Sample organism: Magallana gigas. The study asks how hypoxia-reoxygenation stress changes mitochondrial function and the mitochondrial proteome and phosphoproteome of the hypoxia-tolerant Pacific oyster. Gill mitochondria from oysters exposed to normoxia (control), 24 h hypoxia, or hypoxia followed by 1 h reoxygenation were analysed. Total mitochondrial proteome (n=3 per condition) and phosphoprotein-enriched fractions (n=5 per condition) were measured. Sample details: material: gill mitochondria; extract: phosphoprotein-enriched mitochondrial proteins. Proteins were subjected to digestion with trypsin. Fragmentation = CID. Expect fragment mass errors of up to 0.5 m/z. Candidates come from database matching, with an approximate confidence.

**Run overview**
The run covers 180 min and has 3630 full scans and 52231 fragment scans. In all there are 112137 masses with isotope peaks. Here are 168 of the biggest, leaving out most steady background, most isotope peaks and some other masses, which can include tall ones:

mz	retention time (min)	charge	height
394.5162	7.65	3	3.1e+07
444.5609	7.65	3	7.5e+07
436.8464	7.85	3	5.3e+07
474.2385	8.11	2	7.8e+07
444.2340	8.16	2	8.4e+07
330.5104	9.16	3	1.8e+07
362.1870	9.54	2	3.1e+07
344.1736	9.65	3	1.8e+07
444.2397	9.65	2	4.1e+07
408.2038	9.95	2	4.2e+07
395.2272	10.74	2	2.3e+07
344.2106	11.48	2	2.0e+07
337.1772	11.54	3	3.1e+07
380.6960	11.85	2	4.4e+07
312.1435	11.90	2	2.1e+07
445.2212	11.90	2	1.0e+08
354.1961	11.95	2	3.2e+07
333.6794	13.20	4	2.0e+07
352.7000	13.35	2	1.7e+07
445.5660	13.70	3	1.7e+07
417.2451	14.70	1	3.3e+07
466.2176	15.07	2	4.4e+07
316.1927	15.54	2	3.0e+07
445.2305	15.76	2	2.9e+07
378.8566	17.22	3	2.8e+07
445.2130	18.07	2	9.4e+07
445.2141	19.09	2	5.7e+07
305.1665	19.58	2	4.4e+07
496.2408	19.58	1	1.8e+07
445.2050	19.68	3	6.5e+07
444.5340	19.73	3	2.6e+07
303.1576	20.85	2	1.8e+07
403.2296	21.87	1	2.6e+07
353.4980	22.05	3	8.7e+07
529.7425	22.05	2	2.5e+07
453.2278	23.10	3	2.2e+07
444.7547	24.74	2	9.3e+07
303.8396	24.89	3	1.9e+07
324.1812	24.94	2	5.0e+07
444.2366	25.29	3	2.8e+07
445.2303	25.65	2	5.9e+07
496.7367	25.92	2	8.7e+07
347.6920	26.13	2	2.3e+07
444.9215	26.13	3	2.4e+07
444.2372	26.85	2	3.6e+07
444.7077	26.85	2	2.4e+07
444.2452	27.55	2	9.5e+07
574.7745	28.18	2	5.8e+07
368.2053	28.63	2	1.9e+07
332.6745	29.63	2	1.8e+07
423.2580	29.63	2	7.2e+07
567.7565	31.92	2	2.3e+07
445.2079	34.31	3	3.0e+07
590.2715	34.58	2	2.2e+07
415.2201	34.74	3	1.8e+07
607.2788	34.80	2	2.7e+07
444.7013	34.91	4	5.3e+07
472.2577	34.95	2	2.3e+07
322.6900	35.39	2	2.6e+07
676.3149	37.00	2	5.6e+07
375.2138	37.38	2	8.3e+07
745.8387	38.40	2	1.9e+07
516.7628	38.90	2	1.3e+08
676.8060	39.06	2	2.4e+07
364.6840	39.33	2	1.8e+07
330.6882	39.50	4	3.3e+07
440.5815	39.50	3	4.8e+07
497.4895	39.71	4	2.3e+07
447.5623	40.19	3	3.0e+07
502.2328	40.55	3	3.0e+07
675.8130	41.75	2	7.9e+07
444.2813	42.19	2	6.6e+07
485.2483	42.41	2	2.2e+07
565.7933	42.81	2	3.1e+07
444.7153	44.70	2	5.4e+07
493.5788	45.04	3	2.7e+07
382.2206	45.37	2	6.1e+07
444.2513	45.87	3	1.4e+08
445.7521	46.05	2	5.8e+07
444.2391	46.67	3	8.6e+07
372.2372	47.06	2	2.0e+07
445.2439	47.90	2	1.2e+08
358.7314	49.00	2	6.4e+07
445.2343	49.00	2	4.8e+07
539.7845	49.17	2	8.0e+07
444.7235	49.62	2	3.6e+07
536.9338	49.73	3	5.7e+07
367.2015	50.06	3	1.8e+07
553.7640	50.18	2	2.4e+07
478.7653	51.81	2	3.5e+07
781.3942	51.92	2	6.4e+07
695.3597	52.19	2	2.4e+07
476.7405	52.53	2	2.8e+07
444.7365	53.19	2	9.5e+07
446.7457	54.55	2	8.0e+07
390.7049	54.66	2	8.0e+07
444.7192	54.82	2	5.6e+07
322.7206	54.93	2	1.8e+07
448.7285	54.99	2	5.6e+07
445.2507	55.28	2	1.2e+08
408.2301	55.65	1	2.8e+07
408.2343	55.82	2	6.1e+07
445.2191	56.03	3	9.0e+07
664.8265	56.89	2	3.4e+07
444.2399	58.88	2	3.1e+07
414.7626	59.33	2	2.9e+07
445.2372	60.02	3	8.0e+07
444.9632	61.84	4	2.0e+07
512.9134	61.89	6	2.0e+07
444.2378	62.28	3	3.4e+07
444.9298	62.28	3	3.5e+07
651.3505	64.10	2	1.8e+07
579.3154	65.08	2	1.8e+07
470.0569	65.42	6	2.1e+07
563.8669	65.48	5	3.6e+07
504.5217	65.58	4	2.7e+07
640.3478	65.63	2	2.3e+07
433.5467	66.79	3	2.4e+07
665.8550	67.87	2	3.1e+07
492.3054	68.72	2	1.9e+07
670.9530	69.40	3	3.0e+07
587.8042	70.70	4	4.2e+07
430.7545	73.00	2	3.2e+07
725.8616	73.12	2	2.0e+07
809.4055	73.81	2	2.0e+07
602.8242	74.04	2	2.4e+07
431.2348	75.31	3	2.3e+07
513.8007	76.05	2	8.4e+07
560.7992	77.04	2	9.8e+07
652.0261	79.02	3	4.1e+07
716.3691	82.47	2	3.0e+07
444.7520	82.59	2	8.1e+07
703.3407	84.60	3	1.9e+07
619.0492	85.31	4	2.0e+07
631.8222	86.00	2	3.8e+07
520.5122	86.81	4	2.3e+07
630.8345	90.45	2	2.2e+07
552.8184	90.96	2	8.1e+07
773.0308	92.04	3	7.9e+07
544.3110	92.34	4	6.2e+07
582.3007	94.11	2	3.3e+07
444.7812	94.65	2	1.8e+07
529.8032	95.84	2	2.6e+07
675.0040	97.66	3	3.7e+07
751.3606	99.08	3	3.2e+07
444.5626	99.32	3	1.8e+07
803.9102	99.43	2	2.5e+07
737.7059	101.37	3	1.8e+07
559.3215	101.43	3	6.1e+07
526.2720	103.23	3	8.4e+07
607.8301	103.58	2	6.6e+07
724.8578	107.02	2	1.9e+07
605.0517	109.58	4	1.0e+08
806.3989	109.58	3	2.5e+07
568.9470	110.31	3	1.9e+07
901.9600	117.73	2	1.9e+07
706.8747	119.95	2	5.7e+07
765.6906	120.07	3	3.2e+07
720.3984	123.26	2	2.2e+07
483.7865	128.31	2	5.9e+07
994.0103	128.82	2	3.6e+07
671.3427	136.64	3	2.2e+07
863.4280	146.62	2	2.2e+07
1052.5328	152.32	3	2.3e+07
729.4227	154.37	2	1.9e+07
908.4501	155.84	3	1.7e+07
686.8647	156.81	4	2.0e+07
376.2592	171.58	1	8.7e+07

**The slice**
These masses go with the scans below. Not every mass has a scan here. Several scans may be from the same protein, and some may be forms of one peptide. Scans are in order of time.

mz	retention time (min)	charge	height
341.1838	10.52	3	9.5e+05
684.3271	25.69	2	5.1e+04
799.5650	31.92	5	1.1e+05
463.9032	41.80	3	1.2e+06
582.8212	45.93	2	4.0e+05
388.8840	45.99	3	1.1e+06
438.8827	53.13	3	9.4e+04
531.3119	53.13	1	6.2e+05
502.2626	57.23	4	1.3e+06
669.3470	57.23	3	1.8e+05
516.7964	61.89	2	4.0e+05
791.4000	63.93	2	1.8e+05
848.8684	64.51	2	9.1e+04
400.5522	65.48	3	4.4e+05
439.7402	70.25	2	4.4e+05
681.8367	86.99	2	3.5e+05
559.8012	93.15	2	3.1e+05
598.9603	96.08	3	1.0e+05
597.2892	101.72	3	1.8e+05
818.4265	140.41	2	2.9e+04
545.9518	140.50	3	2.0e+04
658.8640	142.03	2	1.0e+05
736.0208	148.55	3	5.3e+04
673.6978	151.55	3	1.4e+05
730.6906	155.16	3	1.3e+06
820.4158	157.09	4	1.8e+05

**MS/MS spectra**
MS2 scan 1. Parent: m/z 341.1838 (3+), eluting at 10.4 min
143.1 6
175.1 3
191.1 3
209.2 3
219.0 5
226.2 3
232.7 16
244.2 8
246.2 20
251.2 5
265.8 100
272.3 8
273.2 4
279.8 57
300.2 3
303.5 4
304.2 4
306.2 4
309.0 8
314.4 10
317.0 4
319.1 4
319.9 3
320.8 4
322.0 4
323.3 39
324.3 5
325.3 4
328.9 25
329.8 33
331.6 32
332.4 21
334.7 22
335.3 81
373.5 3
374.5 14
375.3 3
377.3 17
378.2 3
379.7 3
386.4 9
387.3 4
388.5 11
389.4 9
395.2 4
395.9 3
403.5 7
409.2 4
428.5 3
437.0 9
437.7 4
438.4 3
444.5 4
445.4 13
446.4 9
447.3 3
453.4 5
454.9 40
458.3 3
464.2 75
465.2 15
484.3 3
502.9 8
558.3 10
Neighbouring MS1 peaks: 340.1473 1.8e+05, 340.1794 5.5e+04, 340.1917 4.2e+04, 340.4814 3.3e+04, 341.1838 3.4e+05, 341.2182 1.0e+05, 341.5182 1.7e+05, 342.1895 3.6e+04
Annotated peaks: 175.1 (y1), 232.7 (y4++), 246.2 (y2), 251.2 (b2), 279.8 (b5++), 314.4 (b6-H2O++), 323.3 (b6++), 335.3 (parent-H2O+++), 377.3 (y3), 378.2 (y3 isotope), 386.4 (y7++), 445.4 (b4), 454.9 (y8++), 464.2 (y4), 465.2 (y4 isotope), 558.3 (b5)
Proposed sequence: LHHGISMAR [confident, 99%]
From: Pyruvate kinase (CGI_10007560, K1QRW8, Magallana gigas)

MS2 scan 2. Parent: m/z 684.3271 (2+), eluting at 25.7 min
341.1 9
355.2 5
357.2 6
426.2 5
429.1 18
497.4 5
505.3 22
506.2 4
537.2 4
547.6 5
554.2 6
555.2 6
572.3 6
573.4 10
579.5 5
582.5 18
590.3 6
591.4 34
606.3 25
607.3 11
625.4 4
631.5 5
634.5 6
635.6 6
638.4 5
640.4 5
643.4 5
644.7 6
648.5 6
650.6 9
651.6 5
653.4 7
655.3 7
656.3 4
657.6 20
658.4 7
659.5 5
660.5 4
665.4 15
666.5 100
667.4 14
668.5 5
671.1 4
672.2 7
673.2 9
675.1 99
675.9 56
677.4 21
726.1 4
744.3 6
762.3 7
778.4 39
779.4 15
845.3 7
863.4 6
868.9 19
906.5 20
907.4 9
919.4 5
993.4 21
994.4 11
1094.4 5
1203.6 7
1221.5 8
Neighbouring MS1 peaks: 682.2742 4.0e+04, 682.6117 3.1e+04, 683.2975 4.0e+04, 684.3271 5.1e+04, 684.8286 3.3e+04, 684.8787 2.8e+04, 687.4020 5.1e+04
Annotated peaks: 357.2 (b4-H2O), 497.4 (y9++), 505.3 (y4), 506.2 (y4 isotope), 572.3 (b6-H2O), 582.5 (y11-H2O++), 590.3 (b6), 591.4 (y11++), 606.3 (y5), 607.3 (y5 isotope), 673.2 (b7-H2O), 675.1 (parent-H2O++), 677.4 (y6), 744.3 (b8-H2O), 762.3 (b8), 778.4 (y7), 779.4 (y7 isotope), 845.3 (b9-H2O), 863.4 (b9), 906.5 (y8), 907.4 (y8 isotope), 993.4 (y9), 994.4 (y9 isotope), 1203.6 (b12-H2O), 1221.5 (b12)
Proposed sequence: GESTSQTATC[Propionamide]LAK [leaning, 70%]; or anything else [doubtful, 30%]
From: Torsin-1A-interacting protein 1/2 AAA+ activator domain-containing protein (CGI_10018932, K1Q486, Magallana gigas), if the peptide is right

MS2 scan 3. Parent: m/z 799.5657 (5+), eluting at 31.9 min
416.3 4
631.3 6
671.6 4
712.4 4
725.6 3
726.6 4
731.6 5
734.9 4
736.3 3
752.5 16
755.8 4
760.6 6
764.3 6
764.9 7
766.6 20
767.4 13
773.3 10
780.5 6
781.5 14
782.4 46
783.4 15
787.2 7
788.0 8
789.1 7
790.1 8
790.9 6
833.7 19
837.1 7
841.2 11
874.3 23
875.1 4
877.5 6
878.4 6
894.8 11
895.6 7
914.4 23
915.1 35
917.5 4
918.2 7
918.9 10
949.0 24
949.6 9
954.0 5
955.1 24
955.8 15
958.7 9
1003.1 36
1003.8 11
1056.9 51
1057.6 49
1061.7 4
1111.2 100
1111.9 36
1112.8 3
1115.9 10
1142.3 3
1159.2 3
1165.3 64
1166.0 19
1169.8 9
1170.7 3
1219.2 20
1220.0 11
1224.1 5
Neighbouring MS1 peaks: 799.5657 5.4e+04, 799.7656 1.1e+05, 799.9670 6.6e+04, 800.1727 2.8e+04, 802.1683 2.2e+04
Annotated peaks: nothing assigned
Proposed sequence: unidentified

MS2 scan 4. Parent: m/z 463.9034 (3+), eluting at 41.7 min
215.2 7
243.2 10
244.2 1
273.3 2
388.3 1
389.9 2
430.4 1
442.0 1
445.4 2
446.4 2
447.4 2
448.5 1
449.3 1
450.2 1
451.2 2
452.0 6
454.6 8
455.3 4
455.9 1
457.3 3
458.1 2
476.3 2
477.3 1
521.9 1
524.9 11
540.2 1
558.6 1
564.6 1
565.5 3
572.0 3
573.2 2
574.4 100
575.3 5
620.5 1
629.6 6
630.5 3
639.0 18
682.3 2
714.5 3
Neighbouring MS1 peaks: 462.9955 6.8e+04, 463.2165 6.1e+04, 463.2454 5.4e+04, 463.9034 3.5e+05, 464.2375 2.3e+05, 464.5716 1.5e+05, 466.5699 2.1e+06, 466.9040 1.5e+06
Annotated peaks: 215.2 (a2), 243.2 (b2), 273.3 (y4++), 457.3 (b4), 524.9 (y9++), 565.5 (y10-H2O++), 574.4 (y10++), 639.0 (y11++)
Proposed sequence: IEVDTATDDRVR [confident, 99%]
From: Pyruvate kinase (CGI_10007560, K1QRW8, Magallana gigas)

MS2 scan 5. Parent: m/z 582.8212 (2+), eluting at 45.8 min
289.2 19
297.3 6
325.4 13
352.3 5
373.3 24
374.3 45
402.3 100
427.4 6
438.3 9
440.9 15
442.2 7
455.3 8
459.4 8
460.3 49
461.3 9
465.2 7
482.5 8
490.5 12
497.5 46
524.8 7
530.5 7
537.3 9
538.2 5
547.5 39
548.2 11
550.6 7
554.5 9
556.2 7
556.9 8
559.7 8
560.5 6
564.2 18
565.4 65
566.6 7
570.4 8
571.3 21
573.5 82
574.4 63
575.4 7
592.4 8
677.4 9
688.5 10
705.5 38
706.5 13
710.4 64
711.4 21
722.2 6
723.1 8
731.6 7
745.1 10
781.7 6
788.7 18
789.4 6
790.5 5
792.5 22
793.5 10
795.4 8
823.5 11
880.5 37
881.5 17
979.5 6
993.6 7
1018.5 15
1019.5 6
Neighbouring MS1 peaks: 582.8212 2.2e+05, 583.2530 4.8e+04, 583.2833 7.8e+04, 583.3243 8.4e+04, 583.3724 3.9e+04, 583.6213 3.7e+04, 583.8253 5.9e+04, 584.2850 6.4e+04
Annotated peaks: 373.3 (y3), 427.4 (a5), 438.3 (b5-NH3), 440.9 (y8++), 442.2 (y4-H2O), 455.3 (b5), 460.3 (y4), 461.3 (y4 isotope), 497.5 (y9++), 554.5 (y10++), 573.5 (y5), 592.4 (b6), 677.4 (a7), 688.5 (b7-NH3), 705.5 (b7), 706.5 (b7 isotope), 710.4 (y6), 711.4 (y6 isotope), 792.5 (b8), 793.5 (b8 isotope), 823.5 (y7), 880.5 (y8), 881.5 (y8 isotope), 993.6 (y9), 1018.5 (b10), 1019.5 (b10 isotope)
Proposed sequence: GNLGIHISPEK [confident, 99%]
From: Pyruvate kinase (CGI_10007560, K1QRW8, Magallana gigas)

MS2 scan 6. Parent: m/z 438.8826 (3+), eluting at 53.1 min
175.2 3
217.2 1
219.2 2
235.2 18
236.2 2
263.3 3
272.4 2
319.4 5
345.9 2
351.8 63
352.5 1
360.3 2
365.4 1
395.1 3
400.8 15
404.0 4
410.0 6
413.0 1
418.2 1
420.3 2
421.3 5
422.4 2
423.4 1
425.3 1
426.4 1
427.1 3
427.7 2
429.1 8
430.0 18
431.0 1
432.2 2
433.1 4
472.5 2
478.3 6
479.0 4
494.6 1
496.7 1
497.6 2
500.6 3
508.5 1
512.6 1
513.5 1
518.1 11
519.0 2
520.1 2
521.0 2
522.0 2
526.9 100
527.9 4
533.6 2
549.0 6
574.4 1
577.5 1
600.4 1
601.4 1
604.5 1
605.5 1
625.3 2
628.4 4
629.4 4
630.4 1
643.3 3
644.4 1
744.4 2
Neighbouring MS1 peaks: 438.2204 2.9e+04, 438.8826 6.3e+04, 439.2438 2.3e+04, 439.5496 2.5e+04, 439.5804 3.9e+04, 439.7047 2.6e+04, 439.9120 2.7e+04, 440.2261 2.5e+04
Annotated peaks: 175.2 (y1), 235.2 (a2), 351.8 (y8+++), 400.8 (y9+++ or y6-H2O++), 478.3 (y7++), 518.1 (y8-H2O++ or y8-NH3++), 526.9 (y8++)
Proposed sequence: DFPHFQDRPR [confident, 99%]
From: Cytochrome P450 3A24 (A0A8W8KVE5, Magallana gigas)

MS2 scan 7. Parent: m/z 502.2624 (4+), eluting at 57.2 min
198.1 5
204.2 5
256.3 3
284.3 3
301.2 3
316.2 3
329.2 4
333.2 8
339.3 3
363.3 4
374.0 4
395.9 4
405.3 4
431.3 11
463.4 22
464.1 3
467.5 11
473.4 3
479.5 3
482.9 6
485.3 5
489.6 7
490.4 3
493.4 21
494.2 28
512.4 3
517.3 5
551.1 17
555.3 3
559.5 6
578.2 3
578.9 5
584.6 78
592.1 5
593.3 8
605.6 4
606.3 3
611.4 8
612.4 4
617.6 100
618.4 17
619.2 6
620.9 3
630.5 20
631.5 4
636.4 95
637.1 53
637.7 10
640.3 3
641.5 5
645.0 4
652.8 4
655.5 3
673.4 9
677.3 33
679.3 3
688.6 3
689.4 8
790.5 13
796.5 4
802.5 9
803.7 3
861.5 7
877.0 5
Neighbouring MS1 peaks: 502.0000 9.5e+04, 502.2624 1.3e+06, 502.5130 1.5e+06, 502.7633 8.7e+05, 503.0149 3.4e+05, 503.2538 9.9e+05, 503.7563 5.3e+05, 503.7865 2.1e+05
Annotated peaks: 256.3 (b3), 284.3 (y2), 463.4 (b9++), 555.3 (y5), 584.6 (y17+++), 617.6 (y18+++), 636.4 (y19+++ or y6-H2O), 677.3 (b14++)
Proposed sequence: VGVTDNTHTTAIAAVEAAHK [confident, 99%]
From: Pyruvate kinase (CGI_10007560, K1QRW8, Magallana gigas)

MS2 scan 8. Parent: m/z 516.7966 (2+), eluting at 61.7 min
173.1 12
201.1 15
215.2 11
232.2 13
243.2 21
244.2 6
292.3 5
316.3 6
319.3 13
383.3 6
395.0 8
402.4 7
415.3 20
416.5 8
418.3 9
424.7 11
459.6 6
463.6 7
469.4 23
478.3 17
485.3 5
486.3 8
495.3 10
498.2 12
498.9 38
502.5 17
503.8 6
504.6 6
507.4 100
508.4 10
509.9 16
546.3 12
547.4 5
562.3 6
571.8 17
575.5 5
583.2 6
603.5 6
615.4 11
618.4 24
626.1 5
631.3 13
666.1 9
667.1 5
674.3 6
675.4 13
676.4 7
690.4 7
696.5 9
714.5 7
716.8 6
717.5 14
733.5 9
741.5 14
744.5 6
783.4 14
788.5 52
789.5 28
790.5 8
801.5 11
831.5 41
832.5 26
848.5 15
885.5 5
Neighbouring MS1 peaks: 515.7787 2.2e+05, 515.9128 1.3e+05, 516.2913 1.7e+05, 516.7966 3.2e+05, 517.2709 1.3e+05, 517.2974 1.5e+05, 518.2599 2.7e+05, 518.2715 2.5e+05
Annotated peaks: 215.2 (y2-NH3), 232.2 (y2), 316.3 (b3), 319.3 (y3), 415.3 (b4), 418.3 (y4), 507.4 (parent-H2O++), 615.4 (b6), 618.4 (y6), 696.5 (b7-H2O), 714.5 (b7), 717.5 (y7), 783.4 (b8-H2O), 801.5 (b8), 848.5 (y8)
Proposed sequence: AIMVVTVSGR [confident, 99%]
From: Pyruvate kinase (CGI_10007560, K1QRW8, Magallana gigas)

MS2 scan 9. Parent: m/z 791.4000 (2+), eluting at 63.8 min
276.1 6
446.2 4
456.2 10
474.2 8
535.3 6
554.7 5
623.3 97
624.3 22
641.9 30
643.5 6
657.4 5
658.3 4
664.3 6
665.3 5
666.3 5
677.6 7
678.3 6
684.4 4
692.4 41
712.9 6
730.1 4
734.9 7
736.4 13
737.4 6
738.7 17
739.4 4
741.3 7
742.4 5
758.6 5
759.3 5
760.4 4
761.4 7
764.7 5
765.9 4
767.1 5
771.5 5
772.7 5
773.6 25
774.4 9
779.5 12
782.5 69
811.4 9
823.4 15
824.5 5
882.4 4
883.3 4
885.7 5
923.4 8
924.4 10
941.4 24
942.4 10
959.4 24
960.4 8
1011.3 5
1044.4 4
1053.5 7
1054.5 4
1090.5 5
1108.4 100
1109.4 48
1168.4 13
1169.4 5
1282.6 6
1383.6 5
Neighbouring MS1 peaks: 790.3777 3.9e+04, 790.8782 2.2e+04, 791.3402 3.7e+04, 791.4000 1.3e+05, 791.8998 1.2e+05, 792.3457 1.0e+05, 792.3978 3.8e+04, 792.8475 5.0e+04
Annotated peaks: 276.1 (y2), 446.2 (a4), 456.2 (b4-H2O), 474.2 (b4), 623.3 (y5), 624.3 (y5 isotope), 641.9 (y11++), 658.3 (b6), 692.4 (y12++), 736.4 (y6), 737.4 (y6 isotope), 741.3 (b7-H2O), 759.3 (b7), 782.5 (parent-H2O++), 823.4 (y7), 824.5 (y7 isotope), 924.4 (y8), 941.4 (b9-H2O), 942.4 (b9-H2O isotope), 959.4 (b9), 960.4 (b9 isotope), 1090.5 (y10-H2O), 1108.4 (y10), 1109.4 (y10 isotope), 1282.6 (y11), 1383.6 (y12)
Proposed sequence: VVTC[Propionamide]PSTSIPSYTR [fairly confident, 90%]
From: Pyruvate kinase (CGI_10007560, K1QRW8, Magallana gigas)

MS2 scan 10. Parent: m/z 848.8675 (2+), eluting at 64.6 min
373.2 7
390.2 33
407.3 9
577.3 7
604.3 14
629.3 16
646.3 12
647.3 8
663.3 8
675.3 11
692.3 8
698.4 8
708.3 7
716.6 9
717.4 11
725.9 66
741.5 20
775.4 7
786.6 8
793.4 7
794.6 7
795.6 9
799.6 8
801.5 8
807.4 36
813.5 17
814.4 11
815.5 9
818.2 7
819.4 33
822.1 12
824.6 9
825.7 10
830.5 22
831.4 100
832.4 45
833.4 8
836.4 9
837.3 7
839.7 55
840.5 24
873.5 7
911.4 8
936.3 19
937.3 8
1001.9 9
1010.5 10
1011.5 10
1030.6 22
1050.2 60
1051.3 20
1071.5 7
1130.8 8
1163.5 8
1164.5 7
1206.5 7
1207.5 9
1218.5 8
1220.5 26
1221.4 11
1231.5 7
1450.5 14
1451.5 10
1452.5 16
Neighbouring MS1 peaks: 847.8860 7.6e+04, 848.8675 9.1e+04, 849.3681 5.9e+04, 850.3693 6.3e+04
Annotated peaks: 577.3 (y5), 629.3 (b6-H2O), 647.3 (b6), 675.3 (y12++), 692.3 (y6), 725.9 (y13++), 775.4 (y14++), 807.4 (y7), 839.7 (parent-H2O++), 873.5 (b8-NH3), 936.3 (y8), 937.3 (y8 isotope), 1050.2 (y9), 1051.3 (y9 isotope), 1163.5 (y10), 1164.5 (y10 isotope), 1207.5 (a11), 1218.5 (b11-NH3), 1220.5 (y11), 1221.4 (y11 isotope), 1450.5 (y13), 1451.5 (y13 isotope)
Proposed sequence: FVTEGLNEDDDEGTR [confident, 99%]
From: Uncharacterized protein (A0A8W8JXA7, Magallana gigas)

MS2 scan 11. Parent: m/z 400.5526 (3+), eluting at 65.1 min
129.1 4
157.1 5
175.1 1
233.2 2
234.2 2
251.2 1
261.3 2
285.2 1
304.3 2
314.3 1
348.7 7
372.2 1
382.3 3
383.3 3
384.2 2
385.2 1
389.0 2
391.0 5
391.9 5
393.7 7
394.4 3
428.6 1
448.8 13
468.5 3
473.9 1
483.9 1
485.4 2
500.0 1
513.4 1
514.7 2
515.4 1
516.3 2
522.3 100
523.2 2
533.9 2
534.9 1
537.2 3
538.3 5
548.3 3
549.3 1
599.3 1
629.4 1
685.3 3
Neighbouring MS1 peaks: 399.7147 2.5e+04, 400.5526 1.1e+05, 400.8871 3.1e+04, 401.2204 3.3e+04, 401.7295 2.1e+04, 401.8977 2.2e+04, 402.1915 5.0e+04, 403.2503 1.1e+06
Annotated peaks: 157.1 (b2), 234.2 (y2), 304.3 (b3), 383.3 (b4-H2O), 448.8 (y8++), 522.3 (y9++)
Proposed sequence: GVFPVLHTDSK [confident, 98%]
From: Pyruvate kinase (CGI_10007560, K1QRW8, Magallana gigas)

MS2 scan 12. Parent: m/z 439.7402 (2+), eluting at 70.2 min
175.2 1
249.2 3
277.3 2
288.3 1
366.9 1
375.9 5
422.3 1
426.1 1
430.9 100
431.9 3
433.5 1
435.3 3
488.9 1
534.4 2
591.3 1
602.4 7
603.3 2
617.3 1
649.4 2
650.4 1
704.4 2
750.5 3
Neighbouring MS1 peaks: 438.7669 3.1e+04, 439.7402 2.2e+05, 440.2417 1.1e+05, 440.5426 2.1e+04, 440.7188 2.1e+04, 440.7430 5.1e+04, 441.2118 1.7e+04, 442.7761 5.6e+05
Annotated peaks: 175.2 (y1), 375.9 (y6++), 430.9 (parent-H2O++), 435.3 (y3), 591.3 (b6), 704.4 (b7), 750.5 (y6)
Proposed sequence: GATDVFLR [confident, 99%]
From: Mitochondrial 2-oxoglutarate/malate carrier protein (CGI_10007140, K1QEP2, Magallana gigas)

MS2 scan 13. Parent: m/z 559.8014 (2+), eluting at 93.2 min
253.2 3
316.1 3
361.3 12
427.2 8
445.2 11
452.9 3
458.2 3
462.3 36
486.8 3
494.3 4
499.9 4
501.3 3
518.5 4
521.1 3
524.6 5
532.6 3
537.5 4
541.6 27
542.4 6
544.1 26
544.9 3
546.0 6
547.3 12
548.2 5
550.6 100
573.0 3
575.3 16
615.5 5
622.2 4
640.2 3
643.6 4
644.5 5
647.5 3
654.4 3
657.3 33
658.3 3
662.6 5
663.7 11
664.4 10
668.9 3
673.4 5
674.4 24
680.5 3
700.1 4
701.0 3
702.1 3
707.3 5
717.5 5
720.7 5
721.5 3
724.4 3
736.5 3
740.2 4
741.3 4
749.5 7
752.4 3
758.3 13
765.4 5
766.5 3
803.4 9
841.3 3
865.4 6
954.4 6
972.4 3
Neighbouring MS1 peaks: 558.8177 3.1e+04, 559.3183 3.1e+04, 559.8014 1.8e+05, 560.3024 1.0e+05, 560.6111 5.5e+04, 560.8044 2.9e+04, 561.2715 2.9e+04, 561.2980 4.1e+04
Annotated peaks: 316.1 (b3), 361.3 (y3), 427.2 (b4-H2O), 445.2 (y4-NH3 or b4), 462.3 (y4), 544.1 (b5), 544.9 (b5 isotope), 550.6 (parent-H2O++), 575.3 (y5), 657.3 (b6), 658.3 (b6 isotope), 674.4 (y6), 740.2 (b7-H2O), 758.3 (b7), 803.4 (y7), 841.3 (b8-H2O), 954.4 (b9-H2O), 972.4 (b9)
Proposed sequence: [Acetyl]-GDTEVLTTLK [confident, 99%]
From: small monomeric GTPase (CGI_10022399, K1QWE5, Magallana gigas)

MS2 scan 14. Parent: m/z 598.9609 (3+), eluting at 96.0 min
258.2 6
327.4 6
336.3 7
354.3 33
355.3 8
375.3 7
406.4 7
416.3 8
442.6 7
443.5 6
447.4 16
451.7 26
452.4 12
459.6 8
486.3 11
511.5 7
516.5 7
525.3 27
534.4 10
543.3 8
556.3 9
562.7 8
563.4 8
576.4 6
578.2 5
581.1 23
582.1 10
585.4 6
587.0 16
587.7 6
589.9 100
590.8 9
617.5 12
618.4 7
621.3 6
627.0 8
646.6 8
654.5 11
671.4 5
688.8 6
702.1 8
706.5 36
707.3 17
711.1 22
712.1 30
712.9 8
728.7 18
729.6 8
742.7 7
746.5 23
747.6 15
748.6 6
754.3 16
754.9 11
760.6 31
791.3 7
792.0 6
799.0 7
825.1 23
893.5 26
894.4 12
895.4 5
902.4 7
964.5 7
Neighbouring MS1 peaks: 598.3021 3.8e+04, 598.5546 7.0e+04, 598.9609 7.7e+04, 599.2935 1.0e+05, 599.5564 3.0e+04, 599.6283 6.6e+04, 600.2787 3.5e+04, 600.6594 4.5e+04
Annotated peaks: 375.3 (y3), 447.4 (y7++), 451.7 (b8++), 525.3 (b9++ or b5-H2O), 543.3 (b5), 589.9 (b10++), 617.5 (y5), 627.0 (y10++), 654.5 (b11++ or b6-NH3), 671.4 (b6), 711.1 (b12++), 746.5 (y6), 760.6 (b13++), 825.1 (b14++), 893.5 (y7), 894.4 (y7 isotope), 902.4 (b8), 964.5 (y8)
Proposed sequence: TREGVQC[Carbamidomethyl]AFEELVEK [confident, 99%]
From: small monomeric GTPase (CGI_10022399, K1QWE5, Magallana gigas)

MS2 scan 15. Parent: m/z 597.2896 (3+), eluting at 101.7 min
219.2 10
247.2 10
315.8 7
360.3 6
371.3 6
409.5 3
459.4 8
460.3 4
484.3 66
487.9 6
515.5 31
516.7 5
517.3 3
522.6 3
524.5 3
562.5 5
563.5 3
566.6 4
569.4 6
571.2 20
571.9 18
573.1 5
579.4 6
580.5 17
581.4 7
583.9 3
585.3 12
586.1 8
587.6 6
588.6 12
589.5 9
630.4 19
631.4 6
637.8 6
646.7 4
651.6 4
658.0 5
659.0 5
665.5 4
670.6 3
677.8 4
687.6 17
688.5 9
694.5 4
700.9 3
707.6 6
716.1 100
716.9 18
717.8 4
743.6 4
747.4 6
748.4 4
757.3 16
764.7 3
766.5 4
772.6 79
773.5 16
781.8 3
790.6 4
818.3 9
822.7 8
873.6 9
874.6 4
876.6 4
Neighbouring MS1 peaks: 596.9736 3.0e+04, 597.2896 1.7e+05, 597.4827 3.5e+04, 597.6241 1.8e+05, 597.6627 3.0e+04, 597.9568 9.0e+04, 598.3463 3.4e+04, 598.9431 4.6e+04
Annotated peaks: 459.4 (y8++), 515.5 (b9++), 517.3 (y5), 571.9 (b10++ or y11-H2O++), 630.4 (b5), 631.4 (b5 isotope), 659.0 (y12++), 687.6 (b6), 688.5 (b6 isotope), 873.6 (b8), 874.6 (b8 isotope)
Proposed sequence: AC[Carbamidomethyl]LERGEGRLMGAIPC[Carbamidomethyl] [tentative, 55%]; or anything else [tentative, 45%]
From: Uncharacterized protein (A0A8W8KB47, Magallana gigas), if the peptide is right

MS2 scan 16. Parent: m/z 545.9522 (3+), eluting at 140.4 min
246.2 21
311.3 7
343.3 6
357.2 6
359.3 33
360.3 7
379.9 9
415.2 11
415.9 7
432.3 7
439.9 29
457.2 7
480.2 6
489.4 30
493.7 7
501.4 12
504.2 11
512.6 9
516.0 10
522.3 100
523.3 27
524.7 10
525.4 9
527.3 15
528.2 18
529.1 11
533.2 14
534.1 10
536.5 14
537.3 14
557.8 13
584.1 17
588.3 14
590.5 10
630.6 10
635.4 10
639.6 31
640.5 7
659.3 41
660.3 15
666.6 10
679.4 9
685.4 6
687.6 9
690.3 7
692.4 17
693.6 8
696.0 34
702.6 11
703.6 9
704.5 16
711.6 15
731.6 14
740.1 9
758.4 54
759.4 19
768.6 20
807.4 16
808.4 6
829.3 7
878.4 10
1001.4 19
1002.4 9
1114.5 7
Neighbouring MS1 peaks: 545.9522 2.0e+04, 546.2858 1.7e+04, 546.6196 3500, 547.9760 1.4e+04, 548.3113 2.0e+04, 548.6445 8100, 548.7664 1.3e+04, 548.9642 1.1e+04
Annotated peaks: 246.2 (y2), 359.3 (y3), 360.3 (y3 isotope), 379.9 (b7++), 415.2 (b8++), 439.9 (y8++), 457.2 (b4), 489.4 (y9++), 501.4 (b10++), 516.0 (y10-H2O++), 522.3 (y4), 523.3 (y4 isotope), 524.7 (y10++), 557.8 (b11++), 588.3 (b5), 590.5 (y11++), 635.4 (y5), 639.6 (b12++), 659.3 (b6), 660.3 (b6 isotope), 692.4 (y6), 693.6 (y6 isotope), 696.0 (b13++), 702.6 (y13-H2O++), 711.6 (y13++), 731.6 (b14++), 758.4 (b7), 759.4 (b7 isotope), 807.4 (y7), 808.4 (y7 isotope), 829.3 (b8), 878.4 (y8), 1001.4 (b10), 1002.4 (b10 isotope), 1114.5 (b11)
Proposed sequence: VDEIMAVADGLYLAR [confident, 99%]
From: Pyruvate kinase (CGI_10007560, K1QRW8, Magallana gigas)

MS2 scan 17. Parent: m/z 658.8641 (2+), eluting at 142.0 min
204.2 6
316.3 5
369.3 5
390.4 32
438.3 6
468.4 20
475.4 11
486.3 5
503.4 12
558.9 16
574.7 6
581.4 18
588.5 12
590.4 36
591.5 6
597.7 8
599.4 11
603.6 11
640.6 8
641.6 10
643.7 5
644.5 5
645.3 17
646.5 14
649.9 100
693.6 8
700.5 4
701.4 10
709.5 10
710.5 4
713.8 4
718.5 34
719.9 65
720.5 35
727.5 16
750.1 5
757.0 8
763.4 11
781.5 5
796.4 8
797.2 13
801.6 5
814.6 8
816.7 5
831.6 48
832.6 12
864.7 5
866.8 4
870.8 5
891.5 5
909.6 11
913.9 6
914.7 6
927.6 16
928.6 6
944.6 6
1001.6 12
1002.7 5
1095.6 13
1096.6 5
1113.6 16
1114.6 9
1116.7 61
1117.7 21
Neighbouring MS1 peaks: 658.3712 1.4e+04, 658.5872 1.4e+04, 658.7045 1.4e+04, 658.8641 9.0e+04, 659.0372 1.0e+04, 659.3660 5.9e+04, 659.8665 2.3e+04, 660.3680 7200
Annotated peaks: 204.2 (y2), 316.3 (b3), 390.4 (y3), 468.4 (b5-H2O), 503.4 (y4), 558.9 (y10++), 581.4 (b6-H2O), 590.4 (y5), 591.5 (y5 isotope), 599.4 (b6), 649.9 (parent-H2O++), 700.5 (y6-H2O), 701.4 (y6-NH3), 709.5 (b7-H2O), 718.5 (y6), 727.5 (b7), 796.4 (b8-H2O), 814.6 (b8 or y7-NH3), 831.6 (y7), 832.6 (y7 isotope), 909.6 (b9-H2O), 927.6 (b9), 928.6 (b9 isotope), 944.6 (y8), 1001.6 (y9), 1002.7 (y9 isotope), 1095.6 (b10-H2O), 1113.6 (b10), 1114.6 (b10 isotope), 1116.7 (y10), 1117.7 (y10 isotope)
Proposed sequence: TVDGLLQSLWGK [confident, 99%]
From: Torsin-1A-interacting protein 1/2 AAA+ activator domain-containing protein (CGI_10018932, K1Q486, Magallana gigas)

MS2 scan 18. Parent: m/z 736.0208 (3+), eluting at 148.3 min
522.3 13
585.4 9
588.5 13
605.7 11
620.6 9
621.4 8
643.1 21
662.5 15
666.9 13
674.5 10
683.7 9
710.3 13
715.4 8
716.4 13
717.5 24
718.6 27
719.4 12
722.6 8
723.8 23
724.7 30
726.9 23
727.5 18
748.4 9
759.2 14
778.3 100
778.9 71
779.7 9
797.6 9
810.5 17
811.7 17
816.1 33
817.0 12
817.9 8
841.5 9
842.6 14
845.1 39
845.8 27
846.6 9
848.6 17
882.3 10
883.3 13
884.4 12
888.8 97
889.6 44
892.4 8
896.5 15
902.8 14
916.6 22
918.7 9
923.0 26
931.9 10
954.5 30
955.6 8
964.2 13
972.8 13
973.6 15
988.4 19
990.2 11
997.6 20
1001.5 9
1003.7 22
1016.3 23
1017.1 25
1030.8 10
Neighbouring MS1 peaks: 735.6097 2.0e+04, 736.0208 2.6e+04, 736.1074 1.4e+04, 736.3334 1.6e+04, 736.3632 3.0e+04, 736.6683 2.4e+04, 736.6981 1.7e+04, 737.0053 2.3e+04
Annotated peaks: 522.3 (y4), 585.4 (b6), 620.6 (b13++), 841.5 (b9), 896.5 (y7), 916.6 (b18++), 954.5 (b10), 955.6 (b10 isotope), 1003.7 (y19++)
Proposed sequence: AEVADVANAILDGADC[Carbamidomethyl]VM[Oxidation]LSR [fairly confident, 90%]
From: Pyruvate kinase (CGI_10007560, K1QRW8, Magallana gigas)

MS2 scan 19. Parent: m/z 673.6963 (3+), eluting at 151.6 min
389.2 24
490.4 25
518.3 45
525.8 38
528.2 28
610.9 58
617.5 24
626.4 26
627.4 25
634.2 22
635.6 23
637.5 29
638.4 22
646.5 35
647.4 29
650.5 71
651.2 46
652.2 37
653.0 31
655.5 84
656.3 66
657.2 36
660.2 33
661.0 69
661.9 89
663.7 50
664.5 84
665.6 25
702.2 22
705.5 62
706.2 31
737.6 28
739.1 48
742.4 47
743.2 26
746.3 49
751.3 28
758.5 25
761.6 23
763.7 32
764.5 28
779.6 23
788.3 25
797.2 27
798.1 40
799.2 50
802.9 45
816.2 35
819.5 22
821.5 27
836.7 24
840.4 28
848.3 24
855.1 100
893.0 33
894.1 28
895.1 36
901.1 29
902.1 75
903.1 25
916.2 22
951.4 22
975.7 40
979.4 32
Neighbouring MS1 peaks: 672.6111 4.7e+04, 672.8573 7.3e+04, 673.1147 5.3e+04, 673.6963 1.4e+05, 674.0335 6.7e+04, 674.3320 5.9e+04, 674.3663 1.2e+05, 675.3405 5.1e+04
Annotated peaks: 389.2 (y3), 490.4 (y8++), 518.3 (y4), 525.8 (y9++), 528.2 (b5), 610.9 (y11++), 617.5 (y5), 702.2 (b14++), 746.3 (y14++), 751.3 (b15++), 802.9 (y15++), 816.2 (b16++), 819.5 (y7), 979.4 (y8)
Proposed sequence: LTSIIGTIGLAC[Carbamidomethyl]DSVETLR [confident, 99%]
From: Pyruvate kinase (CGI_10007560, K1QRW8, Magallana gigas)

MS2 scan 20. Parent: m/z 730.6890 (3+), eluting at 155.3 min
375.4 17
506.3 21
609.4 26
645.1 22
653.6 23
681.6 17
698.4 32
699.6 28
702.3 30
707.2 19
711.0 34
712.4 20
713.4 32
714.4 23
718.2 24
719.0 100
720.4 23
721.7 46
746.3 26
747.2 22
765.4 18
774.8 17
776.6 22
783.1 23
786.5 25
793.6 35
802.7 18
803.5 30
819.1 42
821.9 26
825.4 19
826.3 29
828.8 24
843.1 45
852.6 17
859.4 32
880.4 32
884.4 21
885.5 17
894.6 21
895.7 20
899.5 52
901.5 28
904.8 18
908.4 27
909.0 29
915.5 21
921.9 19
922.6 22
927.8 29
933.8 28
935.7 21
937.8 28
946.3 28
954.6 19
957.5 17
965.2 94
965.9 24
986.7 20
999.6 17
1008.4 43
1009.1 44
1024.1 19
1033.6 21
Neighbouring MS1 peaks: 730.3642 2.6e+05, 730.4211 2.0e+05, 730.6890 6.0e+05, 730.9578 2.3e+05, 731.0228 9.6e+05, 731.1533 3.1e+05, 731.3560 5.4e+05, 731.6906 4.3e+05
Relative to scan 18, the neutral mass is about 16.00 Da lighter. The peaks in common include that scan's b10. Moved by the same mass, divided by the ion's charge: that scan's b18++ to 908.4, y4 to 506.3, y7 to 880.4.
Annotated peaks: 375.4 (y3), 506.3 (y4), 711.0 (y13++), 713.4 (b15++), 765.4 (y6), 793.6 (b16++), 803.5 (y15++), 843.1 (b17++), 880.4 (y7), 899.5 (b18-H2O++), 908.4 (b18++), 946.3 (y18++), 954.6 (b10), 965.2 (b19++), 1008.4 (y9)
Proposed sequence: AEVADVANAILDGADC[Carbamidomethyl]VMLSR [confident, 99%]
From: Pyruvate kinase (CGI_10007560, K1QRW8, Magallana gigas)

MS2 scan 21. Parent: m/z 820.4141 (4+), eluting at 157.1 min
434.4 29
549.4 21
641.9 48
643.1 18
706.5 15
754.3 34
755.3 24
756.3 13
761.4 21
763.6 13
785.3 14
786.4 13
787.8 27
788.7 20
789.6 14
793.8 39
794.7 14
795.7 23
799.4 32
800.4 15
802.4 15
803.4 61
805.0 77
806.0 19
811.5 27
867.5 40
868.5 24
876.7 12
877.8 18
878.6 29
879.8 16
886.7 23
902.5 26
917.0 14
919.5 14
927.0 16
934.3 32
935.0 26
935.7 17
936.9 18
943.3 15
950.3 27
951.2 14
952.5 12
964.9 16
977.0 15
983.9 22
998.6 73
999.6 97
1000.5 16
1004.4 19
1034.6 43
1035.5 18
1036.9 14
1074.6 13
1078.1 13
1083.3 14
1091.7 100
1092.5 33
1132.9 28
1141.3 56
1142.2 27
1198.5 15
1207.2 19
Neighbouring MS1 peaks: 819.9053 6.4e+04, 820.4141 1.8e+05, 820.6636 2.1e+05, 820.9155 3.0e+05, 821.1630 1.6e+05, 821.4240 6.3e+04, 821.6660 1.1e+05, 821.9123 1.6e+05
Annotated peaks: 434.4 (b7++), 549.4 (b9++), 641.9 (b11++), 706.5 (b12++), 754.3 (b6), 805.0 (y21+++), 867.5 (b7), 868.5 (b7 isotope), 934.3 (y16++), 998.6 (b8), 1034.6 (y18++), 1091.7 (y19++), 1141.3 (y20++)
Proposed sequence: HLDFLQLMVNAELDQELLEEQHISTGQK [fairly confident, 90%]
From: Cytochrome P450 3A24 (A0A8W8KVE5, Magallana gigas)

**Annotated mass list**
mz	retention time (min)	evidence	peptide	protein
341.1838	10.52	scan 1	LHHGISMAR	Pyruvate kinase (K1QRW8)
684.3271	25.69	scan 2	GESTSQTATC[Propionamide]LAK (uncertain)	Torsin-1A-interacting protein 1/2 AAA+ activator domain-containing protein (K1Q486), if the peptide is right
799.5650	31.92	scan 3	unknown	-
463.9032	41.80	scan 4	IEVDTATDDRVR	Pyruvate kinase (K1QRW8)
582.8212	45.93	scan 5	GNLGIHISPEK	Pyruvate kinase (K1QRW8)
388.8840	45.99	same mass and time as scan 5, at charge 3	GNLGIHISPEK	Pyruvate kinase (K1QRW8)
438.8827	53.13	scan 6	DFPHFQDRPR	Cytochrome P450 3A24 (A0A8W8KVE5)
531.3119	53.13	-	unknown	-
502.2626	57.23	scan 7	VGVTDNTHTTAIAAVEAAHK	Pyruvate kinase (K1QRW8)
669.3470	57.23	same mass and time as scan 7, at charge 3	VGVTDNTHTTAIAAVEAAHK	Pyruvate kinase (K1QRW8)
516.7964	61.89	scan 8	AIMVVTVSGR	Pyruvate kinase (K1QRW8)
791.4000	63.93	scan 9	VVTC[Propionamide]PSTSIPSYTR	Pyruvate kinase (K1QRW8)
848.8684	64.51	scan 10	FVTEGLNEDDDEGTR	Uncharacterized protein (A0A8W8JXA7)
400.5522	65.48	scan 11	GVFPVLHTDSK	Pyruvate kinase (K1QRW8)
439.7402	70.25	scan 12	GATDVFLR	Mitochondrial 2-oxoglutarate/malate carrier protein (K1QEP2)
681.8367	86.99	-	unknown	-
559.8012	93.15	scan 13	[Acetyl]-GDTEVLTTLK	small monomeric GTPase (K1QWE5)
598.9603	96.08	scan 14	TREGVQC[Carbamidomethyl]AFEELVEK	small monomeric GTPase (K1QWE5)
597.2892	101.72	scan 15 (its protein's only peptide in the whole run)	AC[Carbamidomethyl]LERGEGRLMGAIPC[Carbamidomethyl] (uncertain)	Uncharacterized protein (A0A8W8KB47), if the peptide is right (rests on one peptide)
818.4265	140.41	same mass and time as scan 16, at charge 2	VDEIMAVADGLYLAR	Pyruvate kinase (K1QRW8)
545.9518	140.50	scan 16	VDEIMAVADGLYLAR	Pyruvate kinase (K1QRW8)
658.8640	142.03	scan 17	TVDGLLQSLWGK	Torsin-1A-interacting protein 1/2 AAA+ activator domain-containing protein (K1Q486)
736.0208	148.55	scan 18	AEVADVANAILDGADC[Carbamidomethyl]VM[Oxidation]LSR	Pyruvate kinase (K1QRW8)
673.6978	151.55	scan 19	LTSIIGTIGLAC[Carbamidomethyl]DSVETLR	Pyruvate kinase (K1QRW8)
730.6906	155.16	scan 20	AEVADVANAILDGADC[Carbamidomethyl]VMLSR	Pyruvate kinase (K1QRW8)
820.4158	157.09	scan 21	HLDFLQLMVNAELDQELLEEQHISTGQK	Cytochrome P450 3A24 (A0A8W8KVE5)

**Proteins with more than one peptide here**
- Scans 1, 4, 5, 7, 8, 9, 11, 16, 18, 19 and 20: 10 peptides of Pyruvate kinase (CGI_10007560, K1QRW8, Magallana gigas). These scans cover residues 23-41, 257-282, 320-340, 379-398, 403-412, 444-454, 466-474 and 503-528 of its 530 residues.
- Scans 6 and 21: 2 peptides of Cytochrome P450 3A24 (A0A8W8KVE5, Magallana gigas). These scans cover residues 105-114 and 281-308 of its 516 residues.
- Scans 13 and 14: 2 peptides of small monomeric GTPase (CGI_10022399, K1QWE5, Magallana gigas). These scans cover residues 2-11 and 155-169 of its 203 residues.